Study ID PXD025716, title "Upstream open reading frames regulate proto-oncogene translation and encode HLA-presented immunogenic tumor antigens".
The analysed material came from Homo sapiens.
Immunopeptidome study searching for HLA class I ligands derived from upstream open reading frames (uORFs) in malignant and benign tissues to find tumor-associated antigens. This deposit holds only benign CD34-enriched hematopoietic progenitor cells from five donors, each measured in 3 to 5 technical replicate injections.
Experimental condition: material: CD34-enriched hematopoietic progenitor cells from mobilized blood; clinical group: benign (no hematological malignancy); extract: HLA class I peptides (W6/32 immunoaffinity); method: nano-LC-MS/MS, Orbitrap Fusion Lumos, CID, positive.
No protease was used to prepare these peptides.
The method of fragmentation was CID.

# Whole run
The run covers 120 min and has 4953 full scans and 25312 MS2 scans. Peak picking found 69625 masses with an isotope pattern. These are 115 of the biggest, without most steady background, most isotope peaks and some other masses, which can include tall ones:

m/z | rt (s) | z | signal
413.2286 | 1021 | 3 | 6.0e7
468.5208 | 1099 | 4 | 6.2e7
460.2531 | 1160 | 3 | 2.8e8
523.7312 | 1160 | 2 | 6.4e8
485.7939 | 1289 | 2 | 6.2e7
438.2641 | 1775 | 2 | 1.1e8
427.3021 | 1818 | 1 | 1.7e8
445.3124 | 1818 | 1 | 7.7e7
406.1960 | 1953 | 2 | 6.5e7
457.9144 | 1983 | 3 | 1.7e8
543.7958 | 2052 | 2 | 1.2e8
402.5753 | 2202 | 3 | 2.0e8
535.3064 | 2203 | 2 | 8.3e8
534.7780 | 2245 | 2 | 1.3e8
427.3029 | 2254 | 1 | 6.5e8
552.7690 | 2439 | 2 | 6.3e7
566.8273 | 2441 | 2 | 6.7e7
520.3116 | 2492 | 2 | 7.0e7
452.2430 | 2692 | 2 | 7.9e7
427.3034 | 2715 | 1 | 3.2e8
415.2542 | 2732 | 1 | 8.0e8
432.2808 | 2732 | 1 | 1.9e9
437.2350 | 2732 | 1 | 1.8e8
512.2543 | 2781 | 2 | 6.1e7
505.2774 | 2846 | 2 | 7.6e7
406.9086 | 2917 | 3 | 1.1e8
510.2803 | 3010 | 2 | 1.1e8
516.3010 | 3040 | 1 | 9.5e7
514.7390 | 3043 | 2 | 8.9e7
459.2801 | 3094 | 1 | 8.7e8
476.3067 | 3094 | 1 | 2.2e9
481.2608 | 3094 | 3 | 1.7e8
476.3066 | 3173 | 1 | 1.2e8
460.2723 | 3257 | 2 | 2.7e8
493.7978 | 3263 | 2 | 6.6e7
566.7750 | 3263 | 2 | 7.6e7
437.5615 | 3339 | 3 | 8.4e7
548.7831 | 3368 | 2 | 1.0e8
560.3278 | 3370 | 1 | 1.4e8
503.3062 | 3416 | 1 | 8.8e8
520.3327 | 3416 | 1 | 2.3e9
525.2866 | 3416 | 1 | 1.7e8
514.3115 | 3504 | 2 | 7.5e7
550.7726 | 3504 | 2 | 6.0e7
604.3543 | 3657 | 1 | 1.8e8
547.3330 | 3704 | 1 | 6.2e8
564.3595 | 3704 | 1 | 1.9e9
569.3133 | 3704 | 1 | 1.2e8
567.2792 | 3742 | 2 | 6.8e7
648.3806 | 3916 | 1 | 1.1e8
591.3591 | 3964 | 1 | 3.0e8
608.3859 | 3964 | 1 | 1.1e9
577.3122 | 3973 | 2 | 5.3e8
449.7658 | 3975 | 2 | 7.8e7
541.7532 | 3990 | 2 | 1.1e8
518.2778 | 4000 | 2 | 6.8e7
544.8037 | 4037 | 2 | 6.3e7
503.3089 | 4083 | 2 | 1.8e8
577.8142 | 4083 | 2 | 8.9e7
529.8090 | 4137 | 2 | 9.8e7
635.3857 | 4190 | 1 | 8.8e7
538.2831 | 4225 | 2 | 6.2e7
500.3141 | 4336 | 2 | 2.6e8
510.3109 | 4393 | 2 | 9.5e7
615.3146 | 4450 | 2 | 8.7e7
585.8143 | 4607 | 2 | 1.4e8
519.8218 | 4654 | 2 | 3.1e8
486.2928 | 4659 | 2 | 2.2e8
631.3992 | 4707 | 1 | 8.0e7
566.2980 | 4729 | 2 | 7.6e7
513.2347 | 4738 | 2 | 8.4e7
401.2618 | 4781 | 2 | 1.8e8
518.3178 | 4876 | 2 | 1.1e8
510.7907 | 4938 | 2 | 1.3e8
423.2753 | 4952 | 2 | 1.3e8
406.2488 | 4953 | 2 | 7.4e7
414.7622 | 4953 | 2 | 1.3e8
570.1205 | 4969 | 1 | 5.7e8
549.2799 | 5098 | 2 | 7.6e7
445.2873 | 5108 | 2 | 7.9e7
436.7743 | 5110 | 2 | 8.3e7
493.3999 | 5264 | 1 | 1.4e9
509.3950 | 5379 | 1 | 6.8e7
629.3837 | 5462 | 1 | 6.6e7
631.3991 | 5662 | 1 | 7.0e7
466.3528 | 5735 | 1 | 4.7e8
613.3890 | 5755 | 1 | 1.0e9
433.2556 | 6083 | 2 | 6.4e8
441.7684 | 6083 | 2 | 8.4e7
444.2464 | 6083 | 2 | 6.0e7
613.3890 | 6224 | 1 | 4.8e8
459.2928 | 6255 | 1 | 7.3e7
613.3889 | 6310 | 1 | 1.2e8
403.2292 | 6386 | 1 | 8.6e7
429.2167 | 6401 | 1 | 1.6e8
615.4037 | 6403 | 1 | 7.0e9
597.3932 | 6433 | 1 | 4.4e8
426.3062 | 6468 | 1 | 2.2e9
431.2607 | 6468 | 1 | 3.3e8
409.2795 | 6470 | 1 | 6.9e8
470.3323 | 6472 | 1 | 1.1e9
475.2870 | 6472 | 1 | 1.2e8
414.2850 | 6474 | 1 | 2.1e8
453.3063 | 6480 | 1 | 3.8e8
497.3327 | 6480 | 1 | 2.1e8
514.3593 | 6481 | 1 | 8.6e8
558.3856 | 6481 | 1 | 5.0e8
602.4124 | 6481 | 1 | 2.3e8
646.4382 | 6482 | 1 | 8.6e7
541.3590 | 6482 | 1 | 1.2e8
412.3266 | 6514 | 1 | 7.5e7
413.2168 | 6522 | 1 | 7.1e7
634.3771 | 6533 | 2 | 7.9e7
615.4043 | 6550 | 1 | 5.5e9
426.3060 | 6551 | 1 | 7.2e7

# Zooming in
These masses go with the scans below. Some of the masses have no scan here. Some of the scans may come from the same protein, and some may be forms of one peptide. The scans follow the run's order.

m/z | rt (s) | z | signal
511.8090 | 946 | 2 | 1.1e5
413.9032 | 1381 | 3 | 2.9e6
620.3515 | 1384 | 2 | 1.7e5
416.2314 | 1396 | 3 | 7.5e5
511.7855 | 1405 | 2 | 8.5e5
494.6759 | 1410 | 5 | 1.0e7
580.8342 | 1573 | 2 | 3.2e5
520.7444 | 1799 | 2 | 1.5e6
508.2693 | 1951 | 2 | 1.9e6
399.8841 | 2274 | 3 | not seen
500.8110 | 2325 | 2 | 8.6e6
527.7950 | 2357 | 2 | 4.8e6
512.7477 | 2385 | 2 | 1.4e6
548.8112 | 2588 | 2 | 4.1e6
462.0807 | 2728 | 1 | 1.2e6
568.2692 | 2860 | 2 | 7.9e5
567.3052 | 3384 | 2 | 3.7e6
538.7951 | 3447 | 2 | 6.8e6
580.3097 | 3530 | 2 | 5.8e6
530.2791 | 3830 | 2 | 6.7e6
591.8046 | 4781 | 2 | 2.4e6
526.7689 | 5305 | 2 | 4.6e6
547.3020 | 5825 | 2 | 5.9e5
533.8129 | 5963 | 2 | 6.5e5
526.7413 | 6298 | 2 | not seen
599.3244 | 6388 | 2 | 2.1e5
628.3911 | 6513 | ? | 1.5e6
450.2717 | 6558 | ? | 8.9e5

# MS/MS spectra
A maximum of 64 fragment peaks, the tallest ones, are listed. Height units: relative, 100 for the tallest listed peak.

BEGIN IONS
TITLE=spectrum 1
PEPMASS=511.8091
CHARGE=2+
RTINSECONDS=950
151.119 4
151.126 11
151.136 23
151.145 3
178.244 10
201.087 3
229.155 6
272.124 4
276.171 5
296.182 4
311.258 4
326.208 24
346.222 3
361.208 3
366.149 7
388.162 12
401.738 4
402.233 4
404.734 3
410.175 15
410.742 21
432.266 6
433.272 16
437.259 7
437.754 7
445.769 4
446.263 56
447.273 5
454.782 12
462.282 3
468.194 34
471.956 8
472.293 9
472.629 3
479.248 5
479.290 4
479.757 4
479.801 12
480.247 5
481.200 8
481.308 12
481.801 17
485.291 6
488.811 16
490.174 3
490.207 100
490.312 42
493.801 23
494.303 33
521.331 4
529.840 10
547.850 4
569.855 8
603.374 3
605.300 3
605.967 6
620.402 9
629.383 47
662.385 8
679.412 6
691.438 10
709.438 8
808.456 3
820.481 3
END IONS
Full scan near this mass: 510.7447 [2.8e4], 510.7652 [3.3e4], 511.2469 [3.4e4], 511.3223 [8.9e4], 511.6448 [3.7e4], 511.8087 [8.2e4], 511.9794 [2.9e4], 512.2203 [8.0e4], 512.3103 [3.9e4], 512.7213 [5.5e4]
Peaks accounted for:
mz,ion
521.331,b4
620.402,b5 +V
691.438,b6 +A
346.222,b6^2+
820.481,b7 +E
410.742,b7^2+
446.263,b8^2+ +A
603.374,b5-NH3
401.738,b7-H2O^2+
402.233,b7-NH3^2+
437.259,b8-H2O^2+
437.754,b8-NH3^2+
Leading candidate: KRVHVAEAL
Confidence: fairly confident
Source protein: DNA-binding protein REPIN1 (REPIN1, Q9BWE0)

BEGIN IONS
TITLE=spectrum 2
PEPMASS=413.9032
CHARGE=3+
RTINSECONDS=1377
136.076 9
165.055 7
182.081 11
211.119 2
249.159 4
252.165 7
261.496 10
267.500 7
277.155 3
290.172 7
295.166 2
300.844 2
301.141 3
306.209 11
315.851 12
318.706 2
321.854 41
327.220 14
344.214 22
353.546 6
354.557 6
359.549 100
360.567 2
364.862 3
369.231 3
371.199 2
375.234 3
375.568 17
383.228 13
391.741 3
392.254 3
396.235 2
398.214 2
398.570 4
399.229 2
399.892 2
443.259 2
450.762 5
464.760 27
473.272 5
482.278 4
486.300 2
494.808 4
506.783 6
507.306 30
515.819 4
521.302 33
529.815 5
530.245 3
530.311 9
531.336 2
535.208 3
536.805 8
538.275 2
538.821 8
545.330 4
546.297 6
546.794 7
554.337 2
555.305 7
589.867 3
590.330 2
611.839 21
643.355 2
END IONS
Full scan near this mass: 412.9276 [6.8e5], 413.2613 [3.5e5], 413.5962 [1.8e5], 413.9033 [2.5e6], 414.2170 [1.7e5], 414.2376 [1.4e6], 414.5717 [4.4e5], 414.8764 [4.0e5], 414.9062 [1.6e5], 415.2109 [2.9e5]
Peaks accounted for:
mz,ion
182.081,y1 +Y
295.166,y2 +L
506.783,y7^2+
327.220,b5^2+
391.741,b6^2+ +E
473.272,b7^2+ +Y
529.815,b8^2+ +L
277.155,y2-H2O
211.119,b2-NH3
318.706,b5-NH3^2+
383.228,b6-NH3^2+
464.760,b7-NH3^2+
521.302,b8-NH3^2+
136.076,imm(Y)
Leading candidate: ARLRREYLY
Confidence: confident
Source protein: U3 small nucleolar ribonucleoprotein protein IMP4 (IMP4, Q96G21)

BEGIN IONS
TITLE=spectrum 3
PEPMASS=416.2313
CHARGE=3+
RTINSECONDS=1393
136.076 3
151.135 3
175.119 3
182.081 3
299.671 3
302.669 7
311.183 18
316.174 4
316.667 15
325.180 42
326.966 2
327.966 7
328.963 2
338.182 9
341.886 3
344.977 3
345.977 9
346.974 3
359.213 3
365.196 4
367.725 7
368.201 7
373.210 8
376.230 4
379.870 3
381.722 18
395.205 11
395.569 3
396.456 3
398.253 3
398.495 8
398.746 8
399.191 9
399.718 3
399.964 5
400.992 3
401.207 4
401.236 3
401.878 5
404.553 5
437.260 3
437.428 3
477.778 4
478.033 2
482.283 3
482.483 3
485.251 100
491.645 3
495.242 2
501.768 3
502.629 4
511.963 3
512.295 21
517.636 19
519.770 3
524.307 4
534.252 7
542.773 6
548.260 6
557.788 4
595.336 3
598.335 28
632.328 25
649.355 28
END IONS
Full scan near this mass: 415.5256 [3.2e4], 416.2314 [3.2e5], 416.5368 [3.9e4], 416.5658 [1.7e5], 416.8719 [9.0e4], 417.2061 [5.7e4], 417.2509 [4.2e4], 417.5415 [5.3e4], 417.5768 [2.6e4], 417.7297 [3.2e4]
Peaks accounted for:
mz,ion
175.119,y1 +R
338.182,y2 +Y
485.251,y3 +F
598.335,y4 +I
299.671,y4^2+
368.201,y5^2+ +H
398.253,b3 +RQI
512.295,b4 +N
649.355,b5 +H
325.180,b5^2+
381.722,b6^2+ +I
632.328,b5-NH3
316.174,b5-H2O^2+
316.667,b5-NH3^2+
373.210,b6-NH3^2+
365.196,int(INH)
136.076,imm(Y)
Leading candidate: RQINHIFYR
Confidence: confident
Source protein: Serine/threonine-protein phosphatase 2A 56 kDa regulatory subunit delta isoform (PPP2R5D, Q14738)

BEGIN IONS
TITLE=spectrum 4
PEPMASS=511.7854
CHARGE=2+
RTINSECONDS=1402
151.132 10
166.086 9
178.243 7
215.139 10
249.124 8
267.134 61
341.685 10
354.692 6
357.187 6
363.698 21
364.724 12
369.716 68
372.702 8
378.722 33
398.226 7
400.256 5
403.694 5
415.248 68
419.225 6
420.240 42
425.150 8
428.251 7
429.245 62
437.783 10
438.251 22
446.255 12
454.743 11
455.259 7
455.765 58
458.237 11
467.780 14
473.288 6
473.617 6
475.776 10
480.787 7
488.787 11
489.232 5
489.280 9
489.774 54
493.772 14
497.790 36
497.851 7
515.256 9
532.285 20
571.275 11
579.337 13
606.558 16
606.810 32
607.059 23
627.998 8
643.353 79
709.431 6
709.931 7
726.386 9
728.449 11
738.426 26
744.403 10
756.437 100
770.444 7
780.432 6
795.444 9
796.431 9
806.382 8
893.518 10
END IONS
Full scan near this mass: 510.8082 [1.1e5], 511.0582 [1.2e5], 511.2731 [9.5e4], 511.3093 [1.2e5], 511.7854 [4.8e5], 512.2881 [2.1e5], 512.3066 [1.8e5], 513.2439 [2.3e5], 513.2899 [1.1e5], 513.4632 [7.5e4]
Peaks accounted for:
mz,ion
166.086,y1 +F
267.134,y2 +T
357.187,b3 +REA
458.237,b4 +T
515.256,b5 +G
643.353,b6 +K
756.437,b7 +I
378.722,b7^2+
429.245,b8^2+ +T
249.124,y2-H2O
738.426,b7-H2O
369.716,b7-H2O^2+
420.240,b8-H2O^2+
215.139,int(IT)
400.256,int(TGKI)
Leading candidate: REATGKITF
Confidence: leaning
Could also be: TQREKLTF [doubtful]; ETQRKLTF [doubtful]
Source protein: Centrin-3 (CETN3, O15182), if the peptide is right

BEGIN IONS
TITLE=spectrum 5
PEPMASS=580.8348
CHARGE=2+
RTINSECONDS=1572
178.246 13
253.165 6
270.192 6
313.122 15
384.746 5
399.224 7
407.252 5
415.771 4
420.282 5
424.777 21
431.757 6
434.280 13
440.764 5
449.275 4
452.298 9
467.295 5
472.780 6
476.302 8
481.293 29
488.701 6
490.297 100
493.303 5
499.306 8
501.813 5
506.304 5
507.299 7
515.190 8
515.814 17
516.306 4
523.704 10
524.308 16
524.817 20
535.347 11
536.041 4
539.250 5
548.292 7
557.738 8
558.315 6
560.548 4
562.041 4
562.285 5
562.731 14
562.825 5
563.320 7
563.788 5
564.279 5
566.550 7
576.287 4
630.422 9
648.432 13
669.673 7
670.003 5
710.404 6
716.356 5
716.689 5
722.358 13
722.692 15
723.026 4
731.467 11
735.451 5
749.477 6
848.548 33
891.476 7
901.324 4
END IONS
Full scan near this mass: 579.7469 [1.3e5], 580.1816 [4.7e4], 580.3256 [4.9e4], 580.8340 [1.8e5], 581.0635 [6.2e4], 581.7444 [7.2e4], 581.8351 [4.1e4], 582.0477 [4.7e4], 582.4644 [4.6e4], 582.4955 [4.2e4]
Peaks accounted for:
mz,ion
313.122,y2 +MY
891.476,y7
270.192,b2 +LR
407.252,b3 +H
535.347,b4 +K
648.432,b5 +L
749.477,b6 +T
848.548,b7 +V
424.777,b7^2+
490.297,b8^2+ +M
253.165,b2-NH3
630.422,b5-H2O
731.467,b6-H2O
415.771,b7-H2O^2+
481.293,b8-H2O^2+
Leading candidate: LRHKLTVMY
Confidence: confident
Source protein: E3 ubiquitin/ISG15 ligase TRIM25 (TRIM25, Q14258)

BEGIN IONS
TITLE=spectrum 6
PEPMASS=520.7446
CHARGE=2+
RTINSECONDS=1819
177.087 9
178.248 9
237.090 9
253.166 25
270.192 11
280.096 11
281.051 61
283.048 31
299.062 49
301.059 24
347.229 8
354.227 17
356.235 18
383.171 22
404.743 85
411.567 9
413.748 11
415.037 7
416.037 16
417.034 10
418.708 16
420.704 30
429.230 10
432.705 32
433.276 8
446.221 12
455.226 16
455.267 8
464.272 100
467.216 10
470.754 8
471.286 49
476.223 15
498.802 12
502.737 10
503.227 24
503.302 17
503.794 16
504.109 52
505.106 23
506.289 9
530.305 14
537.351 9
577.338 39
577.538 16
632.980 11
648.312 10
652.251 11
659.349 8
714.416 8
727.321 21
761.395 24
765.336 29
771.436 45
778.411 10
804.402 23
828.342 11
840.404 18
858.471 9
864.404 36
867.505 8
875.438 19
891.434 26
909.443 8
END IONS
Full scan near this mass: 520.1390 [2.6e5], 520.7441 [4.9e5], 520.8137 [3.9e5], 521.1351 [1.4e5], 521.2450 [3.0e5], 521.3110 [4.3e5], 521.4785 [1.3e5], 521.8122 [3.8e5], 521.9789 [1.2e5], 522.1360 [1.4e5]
Peaks accounted for:
mz,ion
280.096,y2 +NM(ox)
648.312,b6
761.395,b7 +L
875.438,b8 +N
476.223,y8-H2O^2+
Leading candidate: ARFEGSLNM(ox)
Confidence: fairly confident
Source protein: Tubulin epsilon chain (TUBE1, Q9UJT0)
Probable second peptide in the scan: AEIGRNYSM/2 at m/z 520.74, with y2 237.090, y6 727.321, b7 804.402, y7 840.404, b8 891.434

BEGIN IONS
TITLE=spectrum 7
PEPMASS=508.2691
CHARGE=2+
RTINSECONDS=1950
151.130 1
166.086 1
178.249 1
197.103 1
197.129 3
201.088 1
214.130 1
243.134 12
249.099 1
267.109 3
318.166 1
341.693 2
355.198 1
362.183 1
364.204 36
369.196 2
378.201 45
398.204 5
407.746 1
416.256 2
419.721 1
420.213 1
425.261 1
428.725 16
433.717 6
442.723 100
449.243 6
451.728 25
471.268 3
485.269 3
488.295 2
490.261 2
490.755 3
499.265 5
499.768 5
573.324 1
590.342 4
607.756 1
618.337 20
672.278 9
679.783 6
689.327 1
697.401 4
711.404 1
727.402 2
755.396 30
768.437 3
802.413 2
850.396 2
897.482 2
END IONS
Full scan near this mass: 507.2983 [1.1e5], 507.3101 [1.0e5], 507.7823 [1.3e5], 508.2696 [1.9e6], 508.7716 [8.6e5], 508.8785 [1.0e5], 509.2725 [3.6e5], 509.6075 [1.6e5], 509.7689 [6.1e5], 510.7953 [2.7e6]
Peaks accounted for:
mz,ion
398.204,y3 +HEL
689.327,y6 +GSF
802.413,y7 +L
214.130,b2 +GR
471.268,b5 +LGS
618.337,b6 +F
755.396,b7 +H
378.201,b7^2+
442.723,b8^2+ +E
243.134,y2-H2O
197.103,b2-NH3
369.196,b7-H2O^2+
433.717,b8-H2O^2+
590.342,a6
727.402,a7
499.265,p-H2O^2+
249.099,int(HE-H2O)
267.109,int(HE)
499.768,p-H2O^2+ iso1
Leading candidate: GRLGSFHEL
Confidence: confident
Source protein: Serine/threonine-protein phosphatase 6 regulatory subunit 3 (PPP6R3, Q5H9R7)

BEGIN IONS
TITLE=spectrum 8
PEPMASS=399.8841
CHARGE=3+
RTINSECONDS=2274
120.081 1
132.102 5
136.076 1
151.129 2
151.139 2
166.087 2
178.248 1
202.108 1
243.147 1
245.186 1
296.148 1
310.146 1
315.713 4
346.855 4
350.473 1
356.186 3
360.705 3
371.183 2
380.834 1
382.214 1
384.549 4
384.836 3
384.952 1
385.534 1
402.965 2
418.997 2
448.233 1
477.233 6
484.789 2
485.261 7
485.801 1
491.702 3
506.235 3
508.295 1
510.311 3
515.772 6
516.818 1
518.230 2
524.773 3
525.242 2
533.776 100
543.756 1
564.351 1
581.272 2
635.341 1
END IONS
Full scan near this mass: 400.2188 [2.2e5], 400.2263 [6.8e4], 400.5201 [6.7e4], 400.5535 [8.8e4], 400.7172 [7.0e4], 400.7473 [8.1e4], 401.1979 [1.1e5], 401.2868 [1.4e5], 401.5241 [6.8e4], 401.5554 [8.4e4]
Peaks accounted for:
mz,ion
132.102,y1 +I
245.186,y2 +L
564.351,y4 +RY
506.235,b4
477.233,b7^2+ +QRY
533.776,b8^2+ +L
524.773,b8-H2O^2+
448.233,int(QRY)
136.076,imm(Y)
Leading candidate: ARYDQRYLI
Confidence: confident
Source protein: WD repeat-containing protein 7 (WDR7, Q9Y4E6)

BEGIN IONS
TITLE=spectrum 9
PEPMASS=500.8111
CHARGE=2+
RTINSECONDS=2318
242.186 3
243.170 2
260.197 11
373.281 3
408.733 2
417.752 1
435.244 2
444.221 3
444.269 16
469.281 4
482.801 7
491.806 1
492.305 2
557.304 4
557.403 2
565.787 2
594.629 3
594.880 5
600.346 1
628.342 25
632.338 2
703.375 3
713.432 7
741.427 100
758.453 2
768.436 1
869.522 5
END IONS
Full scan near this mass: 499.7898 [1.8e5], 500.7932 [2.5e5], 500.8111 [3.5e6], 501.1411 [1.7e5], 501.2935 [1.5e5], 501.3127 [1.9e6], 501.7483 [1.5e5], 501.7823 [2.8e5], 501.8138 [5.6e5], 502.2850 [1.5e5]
Peaks accounted for:
mz,ion
260.197,y2 +KL
373.281,y3 +I
557.403,y5 +LA
444.221,b4
557.304,b5 +L
628.342,b6 +A
741.427,b7 +I
869.522,b8 +K
242.186,y2-H2O
243.170,y2-NH3
600.346,a6
713.432,a7
491.806,p-H2O^2+
Leading candidate: GRTELAIKL
Confidence: confident
Source protein: Vacuolar protein sorting-associated protein 16 homolog (VPS16, Q9H269)

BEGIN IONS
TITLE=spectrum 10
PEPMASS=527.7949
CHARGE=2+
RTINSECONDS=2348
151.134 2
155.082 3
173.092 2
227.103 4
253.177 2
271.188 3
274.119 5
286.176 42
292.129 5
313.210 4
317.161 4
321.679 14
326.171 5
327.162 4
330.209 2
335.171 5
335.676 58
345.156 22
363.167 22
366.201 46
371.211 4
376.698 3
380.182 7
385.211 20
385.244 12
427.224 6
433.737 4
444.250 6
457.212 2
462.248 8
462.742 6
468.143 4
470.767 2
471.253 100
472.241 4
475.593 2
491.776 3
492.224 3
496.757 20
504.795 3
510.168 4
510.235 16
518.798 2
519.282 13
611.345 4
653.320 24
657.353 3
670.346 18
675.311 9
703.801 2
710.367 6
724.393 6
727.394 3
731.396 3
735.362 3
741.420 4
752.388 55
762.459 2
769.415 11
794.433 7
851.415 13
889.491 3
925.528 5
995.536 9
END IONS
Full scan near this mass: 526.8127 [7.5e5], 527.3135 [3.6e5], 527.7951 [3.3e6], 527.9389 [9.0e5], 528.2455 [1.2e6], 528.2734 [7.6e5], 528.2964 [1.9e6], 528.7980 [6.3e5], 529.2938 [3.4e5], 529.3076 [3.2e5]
Peaks accounted for:
mz,ion
286.176,y3 +PGL
385.244,y4 +V
611.345,y6 +PE
313.210,b2 +RR
444.250,b3 +M
670.346,b5 +PE
335.676,b5^2+
769.415,b6 +V
385.211,b6^2+
433.737,b7^2+ +P
462.248,b8^2+ +G
427.224,b3-NH3
653.320,b5-NH3
327.162,b5-NH3^2+
752.388,b6-NH3
376.698,b6-NH3^2+
741.420,a6
519.282,p-NH3^2+
155.082,int(PG)
227.103,int(PE)
326.171,int(PEV)
457.212,int(MPEV)
Leading candidate: RRMPEVPGL
Confidence: confident
Source protein: Vacuolar protein sorting-associated protein 16 homolog (VPS16, Q9H269)

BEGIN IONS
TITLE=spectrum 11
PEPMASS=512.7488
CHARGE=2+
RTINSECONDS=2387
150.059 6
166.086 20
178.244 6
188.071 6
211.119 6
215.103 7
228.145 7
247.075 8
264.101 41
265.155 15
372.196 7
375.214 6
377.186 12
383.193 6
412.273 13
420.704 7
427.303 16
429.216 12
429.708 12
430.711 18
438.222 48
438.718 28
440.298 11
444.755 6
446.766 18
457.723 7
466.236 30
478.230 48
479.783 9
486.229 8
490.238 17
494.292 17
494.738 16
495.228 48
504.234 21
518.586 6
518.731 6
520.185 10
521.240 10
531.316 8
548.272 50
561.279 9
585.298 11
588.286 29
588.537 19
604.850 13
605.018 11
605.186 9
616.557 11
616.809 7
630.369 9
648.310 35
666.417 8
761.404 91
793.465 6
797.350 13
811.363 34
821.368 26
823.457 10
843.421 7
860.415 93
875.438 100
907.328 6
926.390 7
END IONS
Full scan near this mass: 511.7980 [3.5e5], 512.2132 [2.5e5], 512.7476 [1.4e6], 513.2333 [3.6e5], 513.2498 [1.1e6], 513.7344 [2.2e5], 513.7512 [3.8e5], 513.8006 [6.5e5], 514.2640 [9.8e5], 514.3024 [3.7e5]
Relative to scan 6, this peptide measures about 15.99 Da lighter. Recurring here: that scan's b6 and b8. Shifted by that mass: scan 6's y2 to 264.101.
Peaks accounted for:
mz,ion
150.059,y1 +M
264.101,y2 +N
377.186,y3 +L
521.240,y5 +GS
797.350,y7 +FE
228.145,b2 +AR
375.214,b3 +F
561.279,b5 +EG
648.310,b6 +S
875.438,b8 +LN
438.222,b8^2+
247.075,y2-NH3
211.119,b2-NH3
372.196,b7-H2O^2+
429.216,b8-H2O^2+
429.708,b8-NH3^2+
504.234,p-NH3^2+
490.238,int(RFEG)
Leading candidate: ARFEGSLNM
Confidence: confident
Source protein: Tubulin epsilon chain (TUBE1, Q9UJT0)

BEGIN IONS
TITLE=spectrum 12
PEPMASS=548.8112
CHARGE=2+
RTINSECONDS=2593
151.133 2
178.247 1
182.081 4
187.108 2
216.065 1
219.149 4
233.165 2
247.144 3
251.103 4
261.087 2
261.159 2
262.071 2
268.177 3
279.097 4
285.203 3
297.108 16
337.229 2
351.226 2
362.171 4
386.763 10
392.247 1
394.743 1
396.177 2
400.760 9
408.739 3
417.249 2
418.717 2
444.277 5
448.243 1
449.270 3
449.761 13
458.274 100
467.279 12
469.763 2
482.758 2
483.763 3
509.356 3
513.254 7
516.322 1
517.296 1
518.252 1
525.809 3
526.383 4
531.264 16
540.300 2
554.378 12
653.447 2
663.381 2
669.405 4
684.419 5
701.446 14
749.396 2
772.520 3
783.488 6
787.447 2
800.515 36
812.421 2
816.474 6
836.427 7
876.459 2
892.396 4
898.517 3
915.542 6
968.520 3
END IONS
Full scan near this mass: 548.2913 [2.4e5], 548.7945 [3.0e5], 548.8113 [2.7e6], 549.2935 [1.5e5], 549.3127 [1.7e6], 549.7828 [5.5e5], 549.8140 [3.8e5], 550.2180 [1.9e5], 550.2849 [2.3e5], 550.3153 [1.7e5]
Peaks accounted for:
mz,ion
182.081,y1 +Y
297.108,y2 +D
396.177,y3 +V
812.421,y7
968.520,y8 +R
285.203,b2 +KR
554.378,b5 +VGI
701.446,b6 +F
351.226,b6^2+
800.515,b7 +V
400.760,b7^2+
915.542,b8 +D
458.274,b8^2+
279.097,y2-H2O
268.177,b2-NH3
684.419,b6-NH3
783.488,b7-NH3
392.247,b7-NH3^2+
898.517,b8-NH3
449.270,b8-H2O^2+
449.761,b8-NH3^2+
526.383,a5
772.520,a7
540.300,p-NH3^2+
219.149,int(FV-CO)
233.165,int(IF-CO)
247.144,int(FV)
261.159,int(IF)
362.171,int(FVD)
417.249,int(VGIF)
Leading candidate: KRVGIFVDY
Confidence: confident
Source protein: Pyrin (MEFV, O15553)

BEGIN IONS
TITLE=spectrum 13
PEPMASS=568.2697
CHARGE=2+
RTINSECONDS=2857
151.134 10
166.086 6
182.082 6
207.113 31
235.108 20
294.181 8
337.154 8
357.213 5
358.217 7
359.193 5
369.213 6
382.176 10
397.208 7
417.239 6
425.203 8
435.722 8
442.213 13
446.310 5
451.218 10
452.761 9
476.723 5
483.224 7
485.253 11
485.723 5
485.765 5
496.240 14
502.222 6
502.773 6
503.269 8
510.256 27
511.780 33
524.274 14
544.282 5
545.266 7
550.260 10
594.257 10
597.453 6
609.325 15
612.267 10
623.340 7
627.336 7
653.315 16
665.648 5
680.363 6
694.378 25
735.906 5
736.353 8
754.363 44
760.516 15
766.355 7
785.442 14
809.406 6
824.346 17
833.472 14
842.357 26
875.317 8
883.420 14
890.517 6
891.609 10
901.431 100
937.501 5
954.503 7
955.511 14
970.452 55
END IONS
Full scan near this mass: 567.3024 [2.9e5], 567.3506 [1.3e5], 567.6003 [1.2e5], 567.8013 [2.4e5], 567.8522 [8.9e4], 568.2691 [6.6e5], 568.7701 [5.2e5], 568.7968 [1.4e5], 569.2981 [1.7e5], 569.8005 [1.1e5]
Peaks accounted for:
mz,ion
166.086,y1 +F
294.181,y2 +K
524.274,y4 +TE
653.315,y5 +E
754.363,y6 +T
901.431,y7 +F
451.218,y7^2+
235.108,b2 +AY
382.176,b3 +F
483.224,b4 +T
612.267,b5 +E
842.357,b7 +TE
970.452,b8 +K
736.353,y6-H2O
883.420,y7-H2O
442.213,y7-H2O^2+
594.257,b5-H2O
824.346,b7-H2O
476.723,b8-H2O^2+
207.113,a2
359.193,int(TEK)
Leading candidate: AYFTETEKF
Confidence: confident
Source protein: Interleukin-1 receptor-associated kinase 3 (IRAK3, Q9Y616)

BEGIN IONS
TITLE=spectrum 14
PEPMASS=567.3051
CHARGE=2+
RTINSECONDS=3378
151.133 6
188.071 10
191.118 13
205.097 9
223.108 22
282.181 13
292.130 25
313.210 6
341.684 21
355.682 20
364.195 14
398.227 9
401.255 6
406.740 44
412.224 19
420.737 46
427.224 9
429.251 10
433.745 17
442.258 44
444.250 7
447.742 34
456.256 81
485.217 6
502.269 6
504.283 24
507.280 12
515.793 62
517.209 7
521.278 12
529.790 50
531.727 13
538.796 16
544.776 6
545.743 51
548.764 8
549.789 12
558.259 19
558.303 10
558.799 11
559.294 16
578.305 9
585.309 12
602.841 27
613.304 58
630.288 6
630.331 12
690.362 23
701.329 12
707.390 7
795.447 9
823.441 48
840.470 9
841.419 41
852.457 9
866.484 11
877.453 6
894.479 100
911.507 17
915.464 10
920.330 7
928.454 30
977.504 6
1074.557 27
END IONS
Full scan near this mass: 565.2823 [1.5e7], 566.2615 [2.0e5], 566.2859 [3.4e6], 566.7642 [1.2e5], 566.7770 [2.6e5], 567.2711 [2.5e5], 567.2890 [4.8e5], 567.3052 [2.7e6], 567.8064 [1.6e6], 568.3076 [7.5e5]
Peaks accounted for:
mz,ion
223.108,y2 +FG
504.283,y5 +PLA
690.362,y6 +W
977.504,y8 +RM
313.210,b2 +RR
444.250,b3 +M
630.331,b4 +W
364.195,b5^2+ +P
840.470,b6 +L
420.737,b6^2+
911.507,b7 +A
456.256,b7^2+
529.790,b8^2+ +F
205.097,y2-H2O
427.224,b3-NH3
613.304,b4-NH3
355.682,b5-NH3^2+
823.441,b6-NH3
412.224,b6-NH3^2+
894.479,b7-NH3
447.742,b7-NH3^2+
521.278,b8-NH3^2+
558.303,p-H2O^2+
282.181,int(PLA)
429.251,int(PLAF)
Leading candidate: RRMWPLAFG
Confidence: confident
Source protein: MICOS complex subunit MIC10 (MICOS10, Q5TGZ0)

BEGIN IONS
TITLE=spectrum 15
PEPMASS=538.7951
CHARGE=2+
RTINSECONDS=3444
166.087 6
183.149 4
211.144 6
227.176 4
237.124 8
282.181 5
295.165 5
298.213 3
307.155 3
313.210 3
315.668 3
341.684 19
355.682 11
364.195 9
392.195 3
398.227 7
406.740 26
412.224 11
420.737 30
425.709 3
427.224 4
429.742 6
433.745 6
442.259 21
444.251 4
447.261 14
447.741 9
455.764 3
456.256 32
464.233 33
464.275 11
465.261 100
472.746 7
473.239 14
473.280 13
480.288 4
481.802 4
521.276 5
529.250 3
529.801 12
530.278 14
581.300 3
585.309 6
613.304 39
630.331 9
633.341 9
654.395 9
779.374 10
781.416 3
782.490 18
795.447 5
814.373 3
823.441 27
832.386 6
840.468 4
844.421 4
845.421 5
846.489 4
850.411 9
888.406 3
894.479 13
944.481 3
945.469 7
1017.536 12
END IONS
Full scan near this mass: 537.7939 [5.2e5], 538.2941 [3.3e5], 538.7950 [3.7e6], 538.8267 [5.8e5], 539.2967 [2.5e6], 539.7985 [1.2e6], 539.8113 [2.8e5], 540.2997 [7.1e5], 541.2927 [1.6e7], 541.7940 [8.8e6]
Compared with scan 14, this peptide measures about 57.02 Da lighter. The peaks in common include scan 14's b2, b3, b4, b5^2+, b6, b6^2+ and b7^2+. Shifted by that mass: scan 14's y2 to 166.087 (y1 here), y5 to 447.261 (y4 here), y6 to 633.341 (y5 here).
Peaks accounted for:
mz,ion
166.087,y1 +F
237.124,y2 +A
447.261,y4 +PL
633.341,y5 +W
313.210,b2 +RR
444.251,b3 +M
630.331,b4 +W
315.668,b4^2+
364.195,b5^2+ +P
840.468,b6 +L
420.737,b6^2+
456.256,b7^2+ +A
427.224,b3-NH3
613.304,b4-NH3
307.155,b4-NH3^2+
355.682,b5-NH3^2+
823.441,b6-NH3
412.224,b6-NH3^2+
894.479,b7-NH3
447.741,b7-NH3^2+
530.278,p-NH3^2+
282.181,int(PLA)
Leading candidate: RRMWPLAF
Confidence: confident
Source protein: MICOS complex subunit MIC10 (MICOS10, Q5TGZ0)

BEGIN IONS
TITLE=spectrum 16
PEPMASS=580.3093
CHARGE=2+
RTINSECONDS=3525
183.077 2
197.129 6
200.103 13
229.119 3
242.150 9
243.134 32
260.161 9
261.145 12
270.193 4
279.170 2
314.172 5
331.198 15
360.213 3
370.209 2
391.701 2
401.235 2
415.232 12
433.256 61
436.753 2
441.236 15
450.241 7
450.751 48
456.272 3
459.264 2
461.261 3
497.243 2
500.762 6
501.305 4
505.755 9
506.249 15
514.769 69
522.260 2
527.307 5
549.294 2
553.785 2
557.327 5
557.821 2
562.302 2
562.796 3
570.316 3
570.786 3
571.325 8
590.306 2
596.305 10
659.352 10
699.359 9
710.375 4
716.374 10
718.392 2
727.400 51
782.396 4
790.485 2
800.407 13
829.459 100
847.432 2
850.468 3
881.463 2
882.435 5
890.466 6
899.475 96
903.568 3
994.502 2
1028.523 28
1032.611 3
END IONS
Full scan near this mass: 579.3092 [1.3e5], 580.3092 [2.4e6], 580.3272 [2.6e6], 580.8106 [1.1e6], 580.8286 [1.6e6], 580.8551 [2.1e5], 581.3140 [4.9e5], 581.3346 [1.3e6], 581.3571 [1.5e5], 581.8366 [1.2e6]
Peaks accounted for:
mz,ion
261.145,y2 +EL
360.213,y3 +V
461.261,y4 +T
590.306,y5 +E
270.193,b2 +RL
456.272,b3 +W
570.316,b4 +N
699.359,b5 +E
800.407,b6 +T
899.475,b7 +V
450.241,b7^2+
1028.523,b8 +E
243.134,y2-H2O
782.396,b6-H2O
391.701,b6-H2O^2+
881.463,b7-H2O
441.236,b7-H2O^2+
505.755,b8-H2O^2+
506.249,b8-NH3^2+
229.119,int(VE)
Leading candidate: RLWNETVEL
Confidence: confident
Source protein: DEP domain-containing protein 1B (DEPDC1B, Q8WUY9)
Probable second peptide in the scan: RLYPEGLAQL/2 at m/z 580.33, with y2 260.161, y3 331.198, b3 433.256, y5 501.305, b5 659.352, b6 716.374, y7 727.400, b7 829.459, y8 890.466

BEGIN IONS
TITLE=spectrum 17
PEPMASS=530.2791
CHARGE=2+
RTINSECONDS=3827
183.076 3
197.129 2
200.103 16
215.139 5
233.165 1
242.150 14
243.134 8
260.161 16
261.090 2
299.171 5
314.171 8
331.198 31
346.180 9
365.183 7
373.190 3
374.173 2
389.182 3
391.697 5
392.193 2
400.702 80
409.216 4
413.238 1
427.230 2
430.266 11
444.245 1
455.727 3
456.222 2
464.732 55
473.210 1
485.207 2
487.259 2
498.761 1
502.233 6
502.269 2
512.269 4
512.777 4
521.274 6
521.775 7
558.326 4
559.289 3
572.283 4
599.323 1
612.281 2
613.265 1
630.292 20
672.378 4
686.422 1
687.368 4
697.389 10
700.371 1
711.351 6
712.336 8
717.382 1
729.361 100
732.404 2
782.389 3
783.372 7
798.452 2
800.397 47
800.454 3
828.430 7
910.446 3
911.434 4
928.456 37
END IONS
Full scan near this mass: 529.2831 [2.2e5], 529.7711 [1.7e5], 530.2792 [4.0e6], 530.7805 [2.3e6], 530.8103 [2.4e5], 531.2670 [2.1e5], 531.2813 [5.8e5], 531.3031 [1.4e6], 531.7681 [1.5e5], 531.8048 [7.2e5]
Peaks accounted for:
mz,ion
260.161,y2 +QL
331.198,y3 +A
430.266,y4 +V
558.326,y5 +Q
687.368,y6 +E
242.150,b2 +QL
373.190,b3 +M
502.233,b4 +E
630.292,b5 +Q
729.361,b6 +V
800.397,b7 +A
928.456,b8 +Q
243.134,y2-NH3
314.171,y3-NH3
413.238,y4-NH3
485.207,b4-NH3
612.281,b5-H2O
613.265,b5-NH3
711.351,b6-H2O
712.336,b6-NH3
782.389,b7-H2O
783.372,b7-NH3
910.446,b8-H2O
911.434,b8-NH3
521.274,p-H2O^2+
200.103,int(AQ)
261.090,int(ME)
299.171,int(QVA)
374.173,int(LME)
427.230,int(QVAQ)
521.775,p-H2O^2+ iso1
Leading candidate: QLMEQVAQL
Confidence: confident
Source protein: Dynactin subunit 1 (DCTN1, Q14203)

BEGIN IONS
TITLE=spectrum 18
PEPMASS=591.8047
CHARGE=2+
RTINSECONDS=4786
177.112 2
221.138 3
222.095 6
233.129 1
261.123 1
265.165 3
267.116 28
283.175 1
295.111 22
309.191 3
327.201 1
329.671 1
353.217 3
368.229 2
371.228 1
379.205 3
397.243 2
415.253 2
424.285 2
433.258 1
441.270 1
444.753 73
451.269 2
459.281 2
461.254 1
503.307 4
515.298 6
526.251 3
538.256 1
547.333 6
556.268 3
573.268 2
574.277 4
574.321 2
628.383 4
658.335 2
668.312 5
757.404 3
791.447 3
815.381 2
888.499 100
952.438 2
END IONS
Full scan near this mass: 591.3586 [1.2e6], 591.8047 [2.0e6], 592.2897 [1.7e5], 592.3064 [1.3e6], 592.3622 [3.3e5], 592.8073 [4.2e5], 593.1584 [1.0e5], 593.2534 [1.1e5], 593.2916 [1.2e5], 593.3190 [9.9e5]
Peaks accounted for:
mz,ion
368.229,y3 +HVL
515.298,y4 +F
628.383,y5 +I
791.447,y6 +Y
888.499,y7 +P
444.753,y7^2+
295.111,b2 +MY
668.312,b5 +PYI
815.381,b6 +F
952.438,b7 +H
267.116,a2
233.129,int(YP-CO)
261.123,int(YP)
658.335,int(PYIFH)
757.404,int(PYIFHV)
Leading candidate: MYPYIFHVL
Confidence: confident
Source protein: Constitutive coactivator of PPAR-gamma-like protein 1 (FAM120A, Q9NZB2)

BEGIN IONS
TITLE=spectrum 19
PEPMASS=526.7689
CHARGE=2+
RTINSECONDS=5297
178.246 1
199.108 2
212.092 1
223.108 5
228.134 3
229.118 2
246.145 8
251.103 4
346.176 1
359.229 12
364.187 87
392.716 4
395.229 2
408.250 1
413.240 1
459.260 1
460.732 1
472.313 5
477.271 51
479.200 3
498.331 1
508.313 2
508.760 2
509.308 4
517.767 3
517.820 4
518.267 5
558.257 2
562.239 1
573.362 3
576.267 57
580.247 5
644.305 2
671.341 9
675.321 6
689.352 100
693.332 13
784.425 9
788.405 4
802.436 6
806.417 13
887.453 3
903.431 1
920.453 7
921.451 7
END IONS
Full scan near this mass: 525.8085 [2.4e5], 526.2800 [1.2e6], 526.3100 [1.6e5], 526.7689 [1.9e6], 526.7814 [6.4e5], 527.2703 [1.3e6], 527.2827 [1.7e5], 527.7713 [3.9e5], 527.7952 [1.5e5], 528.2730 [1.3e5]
Peaks accounted for:
mz,ion
364.187,y3 +PTF
477.271,y4 +L
802.436,y7 +PDL
251.103,b2 +SY
576.267,b5 +PDL
689.352,b6 +L
887.453,b8 +PT
346.176,y3-H2O
459.260,y4-H2O
784.425,y7-H2O
558.257,b5-H2O
671.341,b6-H2O
223.108,a2
517.767,p-H2O^2+
199.108,int(PT)
229.118,int(DL)
Leading candidate: SYPDLLPTF
Confidence: confident
Source protein: Eukaryotic translation initiation factor 2D (EIF2D, P41214)
Probable second peptide in the scan: SLM(ox)MTIINL/2 at m/z 526.28, with y2 246.145, y3 359.229, y4 472.313, b4 479.200, y5 573.362, b5 580.247, b6 693.332, b7 806.417, b8 920.453

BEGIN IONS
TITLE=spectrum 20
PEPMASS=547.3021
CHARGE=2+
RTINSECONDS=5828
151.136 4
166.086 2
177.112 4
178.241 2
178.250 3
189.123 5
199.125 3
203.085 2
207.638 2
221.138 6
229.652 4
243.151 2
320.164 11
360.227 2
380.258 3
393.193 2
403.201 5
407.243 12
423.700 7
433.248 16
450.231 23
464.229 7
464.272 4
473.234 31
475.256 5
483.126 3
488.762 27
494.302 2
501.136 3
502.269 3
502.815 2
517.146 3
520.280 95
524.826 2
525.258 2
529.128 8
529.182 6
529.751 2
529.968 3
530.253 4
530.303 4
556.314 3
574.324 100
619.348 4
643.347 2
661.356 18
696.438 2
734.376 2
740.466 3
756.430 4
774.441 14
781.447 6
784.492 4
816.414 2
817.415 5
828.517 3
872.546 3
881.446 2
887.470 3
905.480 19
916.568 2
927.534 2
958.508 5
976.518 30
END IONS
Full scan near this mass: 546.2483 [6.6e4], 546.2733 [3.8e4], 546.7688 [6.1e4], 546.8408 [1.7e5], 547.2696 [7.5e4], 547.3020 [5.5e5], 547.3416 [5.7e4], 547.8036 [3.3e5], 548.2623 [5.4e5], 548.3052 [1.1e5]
Peaks accounted for:
mz,ion
189.123,y2 +AV
320.164,y3 +M
433.248,y4 +I
520.280,y5 +S
619.348,y6 +V
734.376,y7 +D
881.446,y8 +F
360.227,b3 +VLF
475.256,b4 +D
574.324,b5 +V
661.356,b6 +S
774.441,b7 +I
905.480,b8 +M
976.518,b9 +A
502.269,y5-H2O
556.314,b5-H2O
643.347,b6-H2O
756.430,b7-H2O
887.470,b8-H2O
958.508,b9-H2O
203.085,int(MA)
403.201,int(SIMA)
Leading candidate: VLFDVSIMAV
Confidence: confident
Source protein: WD repeat-containing protein 18 (WDR18, Q9BV38)

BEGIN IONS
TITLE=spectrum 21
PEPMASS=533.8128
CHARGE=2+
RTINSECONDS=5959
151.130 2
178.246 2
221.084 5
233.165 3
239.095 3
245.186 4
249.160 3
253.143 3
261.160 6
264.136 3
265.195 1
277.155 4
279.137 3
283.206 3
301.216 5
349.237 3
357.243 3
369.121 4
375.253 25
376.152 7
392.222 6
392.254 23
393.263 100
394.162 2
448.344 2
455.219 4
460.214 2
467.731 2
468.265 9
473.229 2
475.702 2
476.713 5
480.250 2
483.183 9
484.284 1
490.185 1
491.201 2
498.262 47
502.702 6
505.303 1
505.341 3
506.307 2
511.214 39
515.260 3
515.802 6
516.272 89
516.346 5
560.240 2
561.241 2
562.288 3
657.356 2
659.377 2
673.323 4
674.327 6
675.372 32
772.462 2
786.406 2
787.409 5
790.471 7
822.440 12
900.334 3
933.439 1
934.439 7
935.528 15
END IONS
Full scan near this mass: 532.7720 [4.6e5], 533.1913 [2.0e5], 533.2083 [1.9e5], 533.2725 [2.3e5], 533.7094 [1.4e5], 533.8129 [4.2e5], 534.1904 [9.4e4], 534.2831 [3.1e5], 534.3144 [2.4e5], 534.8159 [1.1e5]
Peaks accounted for:
mz,ion
245.186,y2 +LL
392.254,y3 +F
505.341,y4 +L
790.471,y7 +PST
277.155,b2 +LY
562.288,b5 +PST
675.372,b6 +L
822.440,b7 +F
935.528,b8 +L
772.462,y7-H2O
657.356,b6-H2O
249.160,a2
Leading candidate: LYPSTLFLL
Confidence: fairly confident
Could also be: YLLDGILFI [doubtful]
Source protein: Serine/threonine-protein phosphatase 2B catalytic subunit beta isoform (PPP3CB, P16298)
Probable second peptide in the scan: ALMDEILM(ox)L/2 at m/z 532.77, with y2 279.137, y3 392.222, y4 505.303, b5 560.240, b6 673.323, b7 786.406, b8 933.439

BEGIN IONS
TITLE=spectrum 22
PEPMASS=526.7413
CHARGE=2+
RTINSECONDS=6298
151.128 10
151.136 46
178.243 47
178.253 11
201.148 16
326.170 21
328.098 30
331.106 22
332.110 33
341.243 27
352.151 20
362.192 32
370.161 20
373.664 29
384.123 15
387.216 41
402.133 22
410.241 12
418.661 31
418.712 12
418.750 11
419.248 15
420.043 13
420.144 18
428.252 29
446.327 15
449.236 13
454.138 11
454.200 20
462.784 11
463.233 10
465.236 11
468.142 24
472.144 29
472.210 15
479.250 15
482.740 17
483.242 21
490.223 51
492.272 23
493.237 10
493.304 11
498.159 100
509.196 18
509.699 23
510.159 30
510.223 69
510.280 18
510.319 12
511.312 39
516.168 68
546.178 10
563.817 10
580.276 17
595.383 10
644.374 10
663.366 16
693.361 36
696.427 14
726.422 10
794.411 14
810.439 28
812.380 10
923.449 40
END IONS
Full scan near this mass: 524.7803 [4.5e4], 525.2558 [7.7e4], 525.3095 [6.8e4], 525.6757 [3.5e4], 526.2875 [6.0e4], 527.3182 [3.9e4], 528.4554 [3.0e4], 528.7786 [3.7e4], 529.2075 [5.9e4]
Peaks accounted for: no assignments
Leading candidate: no confident match

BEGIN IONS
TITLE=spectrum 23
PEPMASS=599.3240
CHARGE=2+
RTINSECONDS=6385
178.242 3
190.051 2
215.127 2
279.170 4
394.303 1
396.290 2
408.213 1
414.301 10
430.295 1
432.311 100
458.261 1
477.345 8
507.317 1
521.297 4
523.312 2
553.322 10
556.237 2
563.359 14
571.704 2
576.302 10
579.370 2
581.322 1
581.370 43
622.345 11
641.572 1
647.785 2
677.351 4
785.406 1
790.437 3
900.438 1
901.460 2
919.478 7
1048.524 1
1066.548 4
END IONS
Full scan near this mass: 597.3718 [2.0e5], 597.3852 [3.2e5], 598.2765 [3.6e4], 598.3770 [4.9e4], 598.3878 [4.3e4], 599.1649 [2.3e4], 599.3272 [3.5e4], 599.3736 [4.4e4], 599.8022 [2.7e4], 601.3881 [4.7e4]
Peaks accounted for:
mz,ion
279.170,y2 +FL
408.213,y3 +E
521.297,y4 +L
622.345,y5 +T
785.406,y6 +Y
900.438,y7 +D
576.302,b5
677.351,b6 +T
790.437,b7 +L
919.478,b8 +E
1066.548,b9 +F
901.460,b8-H2O
Leading candidate: ALIDYTLEFL
Confidence: confident
Source protein: Translation initiation factor eIF2B subunit epsilon (EIF2B5, Q13144)

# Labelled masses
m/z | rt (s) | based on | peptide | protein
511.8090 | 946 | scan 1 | KRVHVAEAL | REPIN1
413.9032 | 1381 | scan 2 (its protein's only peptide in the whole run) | ARLRREYLY | IMP4 (rests on one peptide)
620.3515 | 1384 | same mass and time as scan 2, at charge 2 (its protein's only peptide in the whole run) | ARLRREYLY | IMP4 (rests on one peptide)
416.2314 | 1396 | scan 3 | RQINHIFYR | PPP2R5D
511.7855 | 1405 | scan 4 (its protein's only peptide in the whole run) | REATGKITF (uncertain) | CETN3, if the peptide is right (rests on one peptide)
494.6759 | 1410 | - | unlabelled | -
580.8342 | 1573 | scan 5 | LRHKLTVMY | TRIM25
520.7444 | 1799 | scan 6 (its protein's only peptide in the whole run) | ARFEGSLNM(ox) | TUBE1 (rests on one peptide)
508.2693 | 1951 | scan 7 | GRLGSFHEL | PPP6R3
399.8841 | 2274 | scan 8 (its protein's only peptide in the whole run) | ARYDQRYLI | WDR7 (rests on one peptide)
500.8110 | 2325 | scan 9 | GRTELAIKL | VPS16
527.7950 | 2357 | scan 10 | RRMPEVPGL | VPS16
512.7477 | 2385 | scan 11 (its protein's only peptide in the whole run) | ARFEGSLNM | TUBE1 (rests on one peptide)
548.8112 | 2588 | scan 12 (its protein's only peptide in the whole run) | KRVGIFVDY | MEFV (rests on one peptide)
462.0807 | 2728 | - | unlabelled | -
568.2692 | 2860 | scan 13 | AYFTETEKF | IRAK3
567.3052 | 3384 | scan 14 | RRMWPLAFG | MICOS10
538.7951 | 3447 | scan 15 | RRMWPLAF | MICOS10
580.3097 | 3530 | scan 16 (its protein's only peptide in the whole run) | RLWNETVEL | DEPDC1B (rests on one peptide)
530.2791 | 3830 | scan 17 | QLMEQVAQL | DCTN1
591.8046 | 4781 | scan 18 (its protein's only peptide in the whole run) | MYPYIFHVL | FAM120A (rests on one peptide)
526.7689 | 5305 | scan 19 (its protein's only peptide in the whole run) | SYPDLLPTF | EIF2D (rests on one peptide)
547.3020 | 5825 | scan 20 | VLFDVSIMAV | WDR18
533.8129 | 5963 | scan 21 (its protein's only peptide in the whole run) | LYPSTLFLL | PPP3CB (rests on one peptide)
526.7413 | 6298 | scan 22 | unlabelled | -
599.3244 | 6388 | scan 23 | ALIDYTLEFL | EIF2B5
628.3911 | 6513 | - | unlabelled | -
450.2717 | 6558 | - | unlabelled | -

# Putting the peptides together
- Scans 9 and 10: 2 peptides of Vacuolar protein sorting-associated protein 16 homolog (VPS16, Q9H269). These scans cover residues 165-173 and 530-538 of its 839 residues.
- Scans 14 and 15: 2 peptides of MICOS complex subunit MIC10 (MICOS10, Q5TGZ0). These scans cover residues 38-46 of its 78 residues.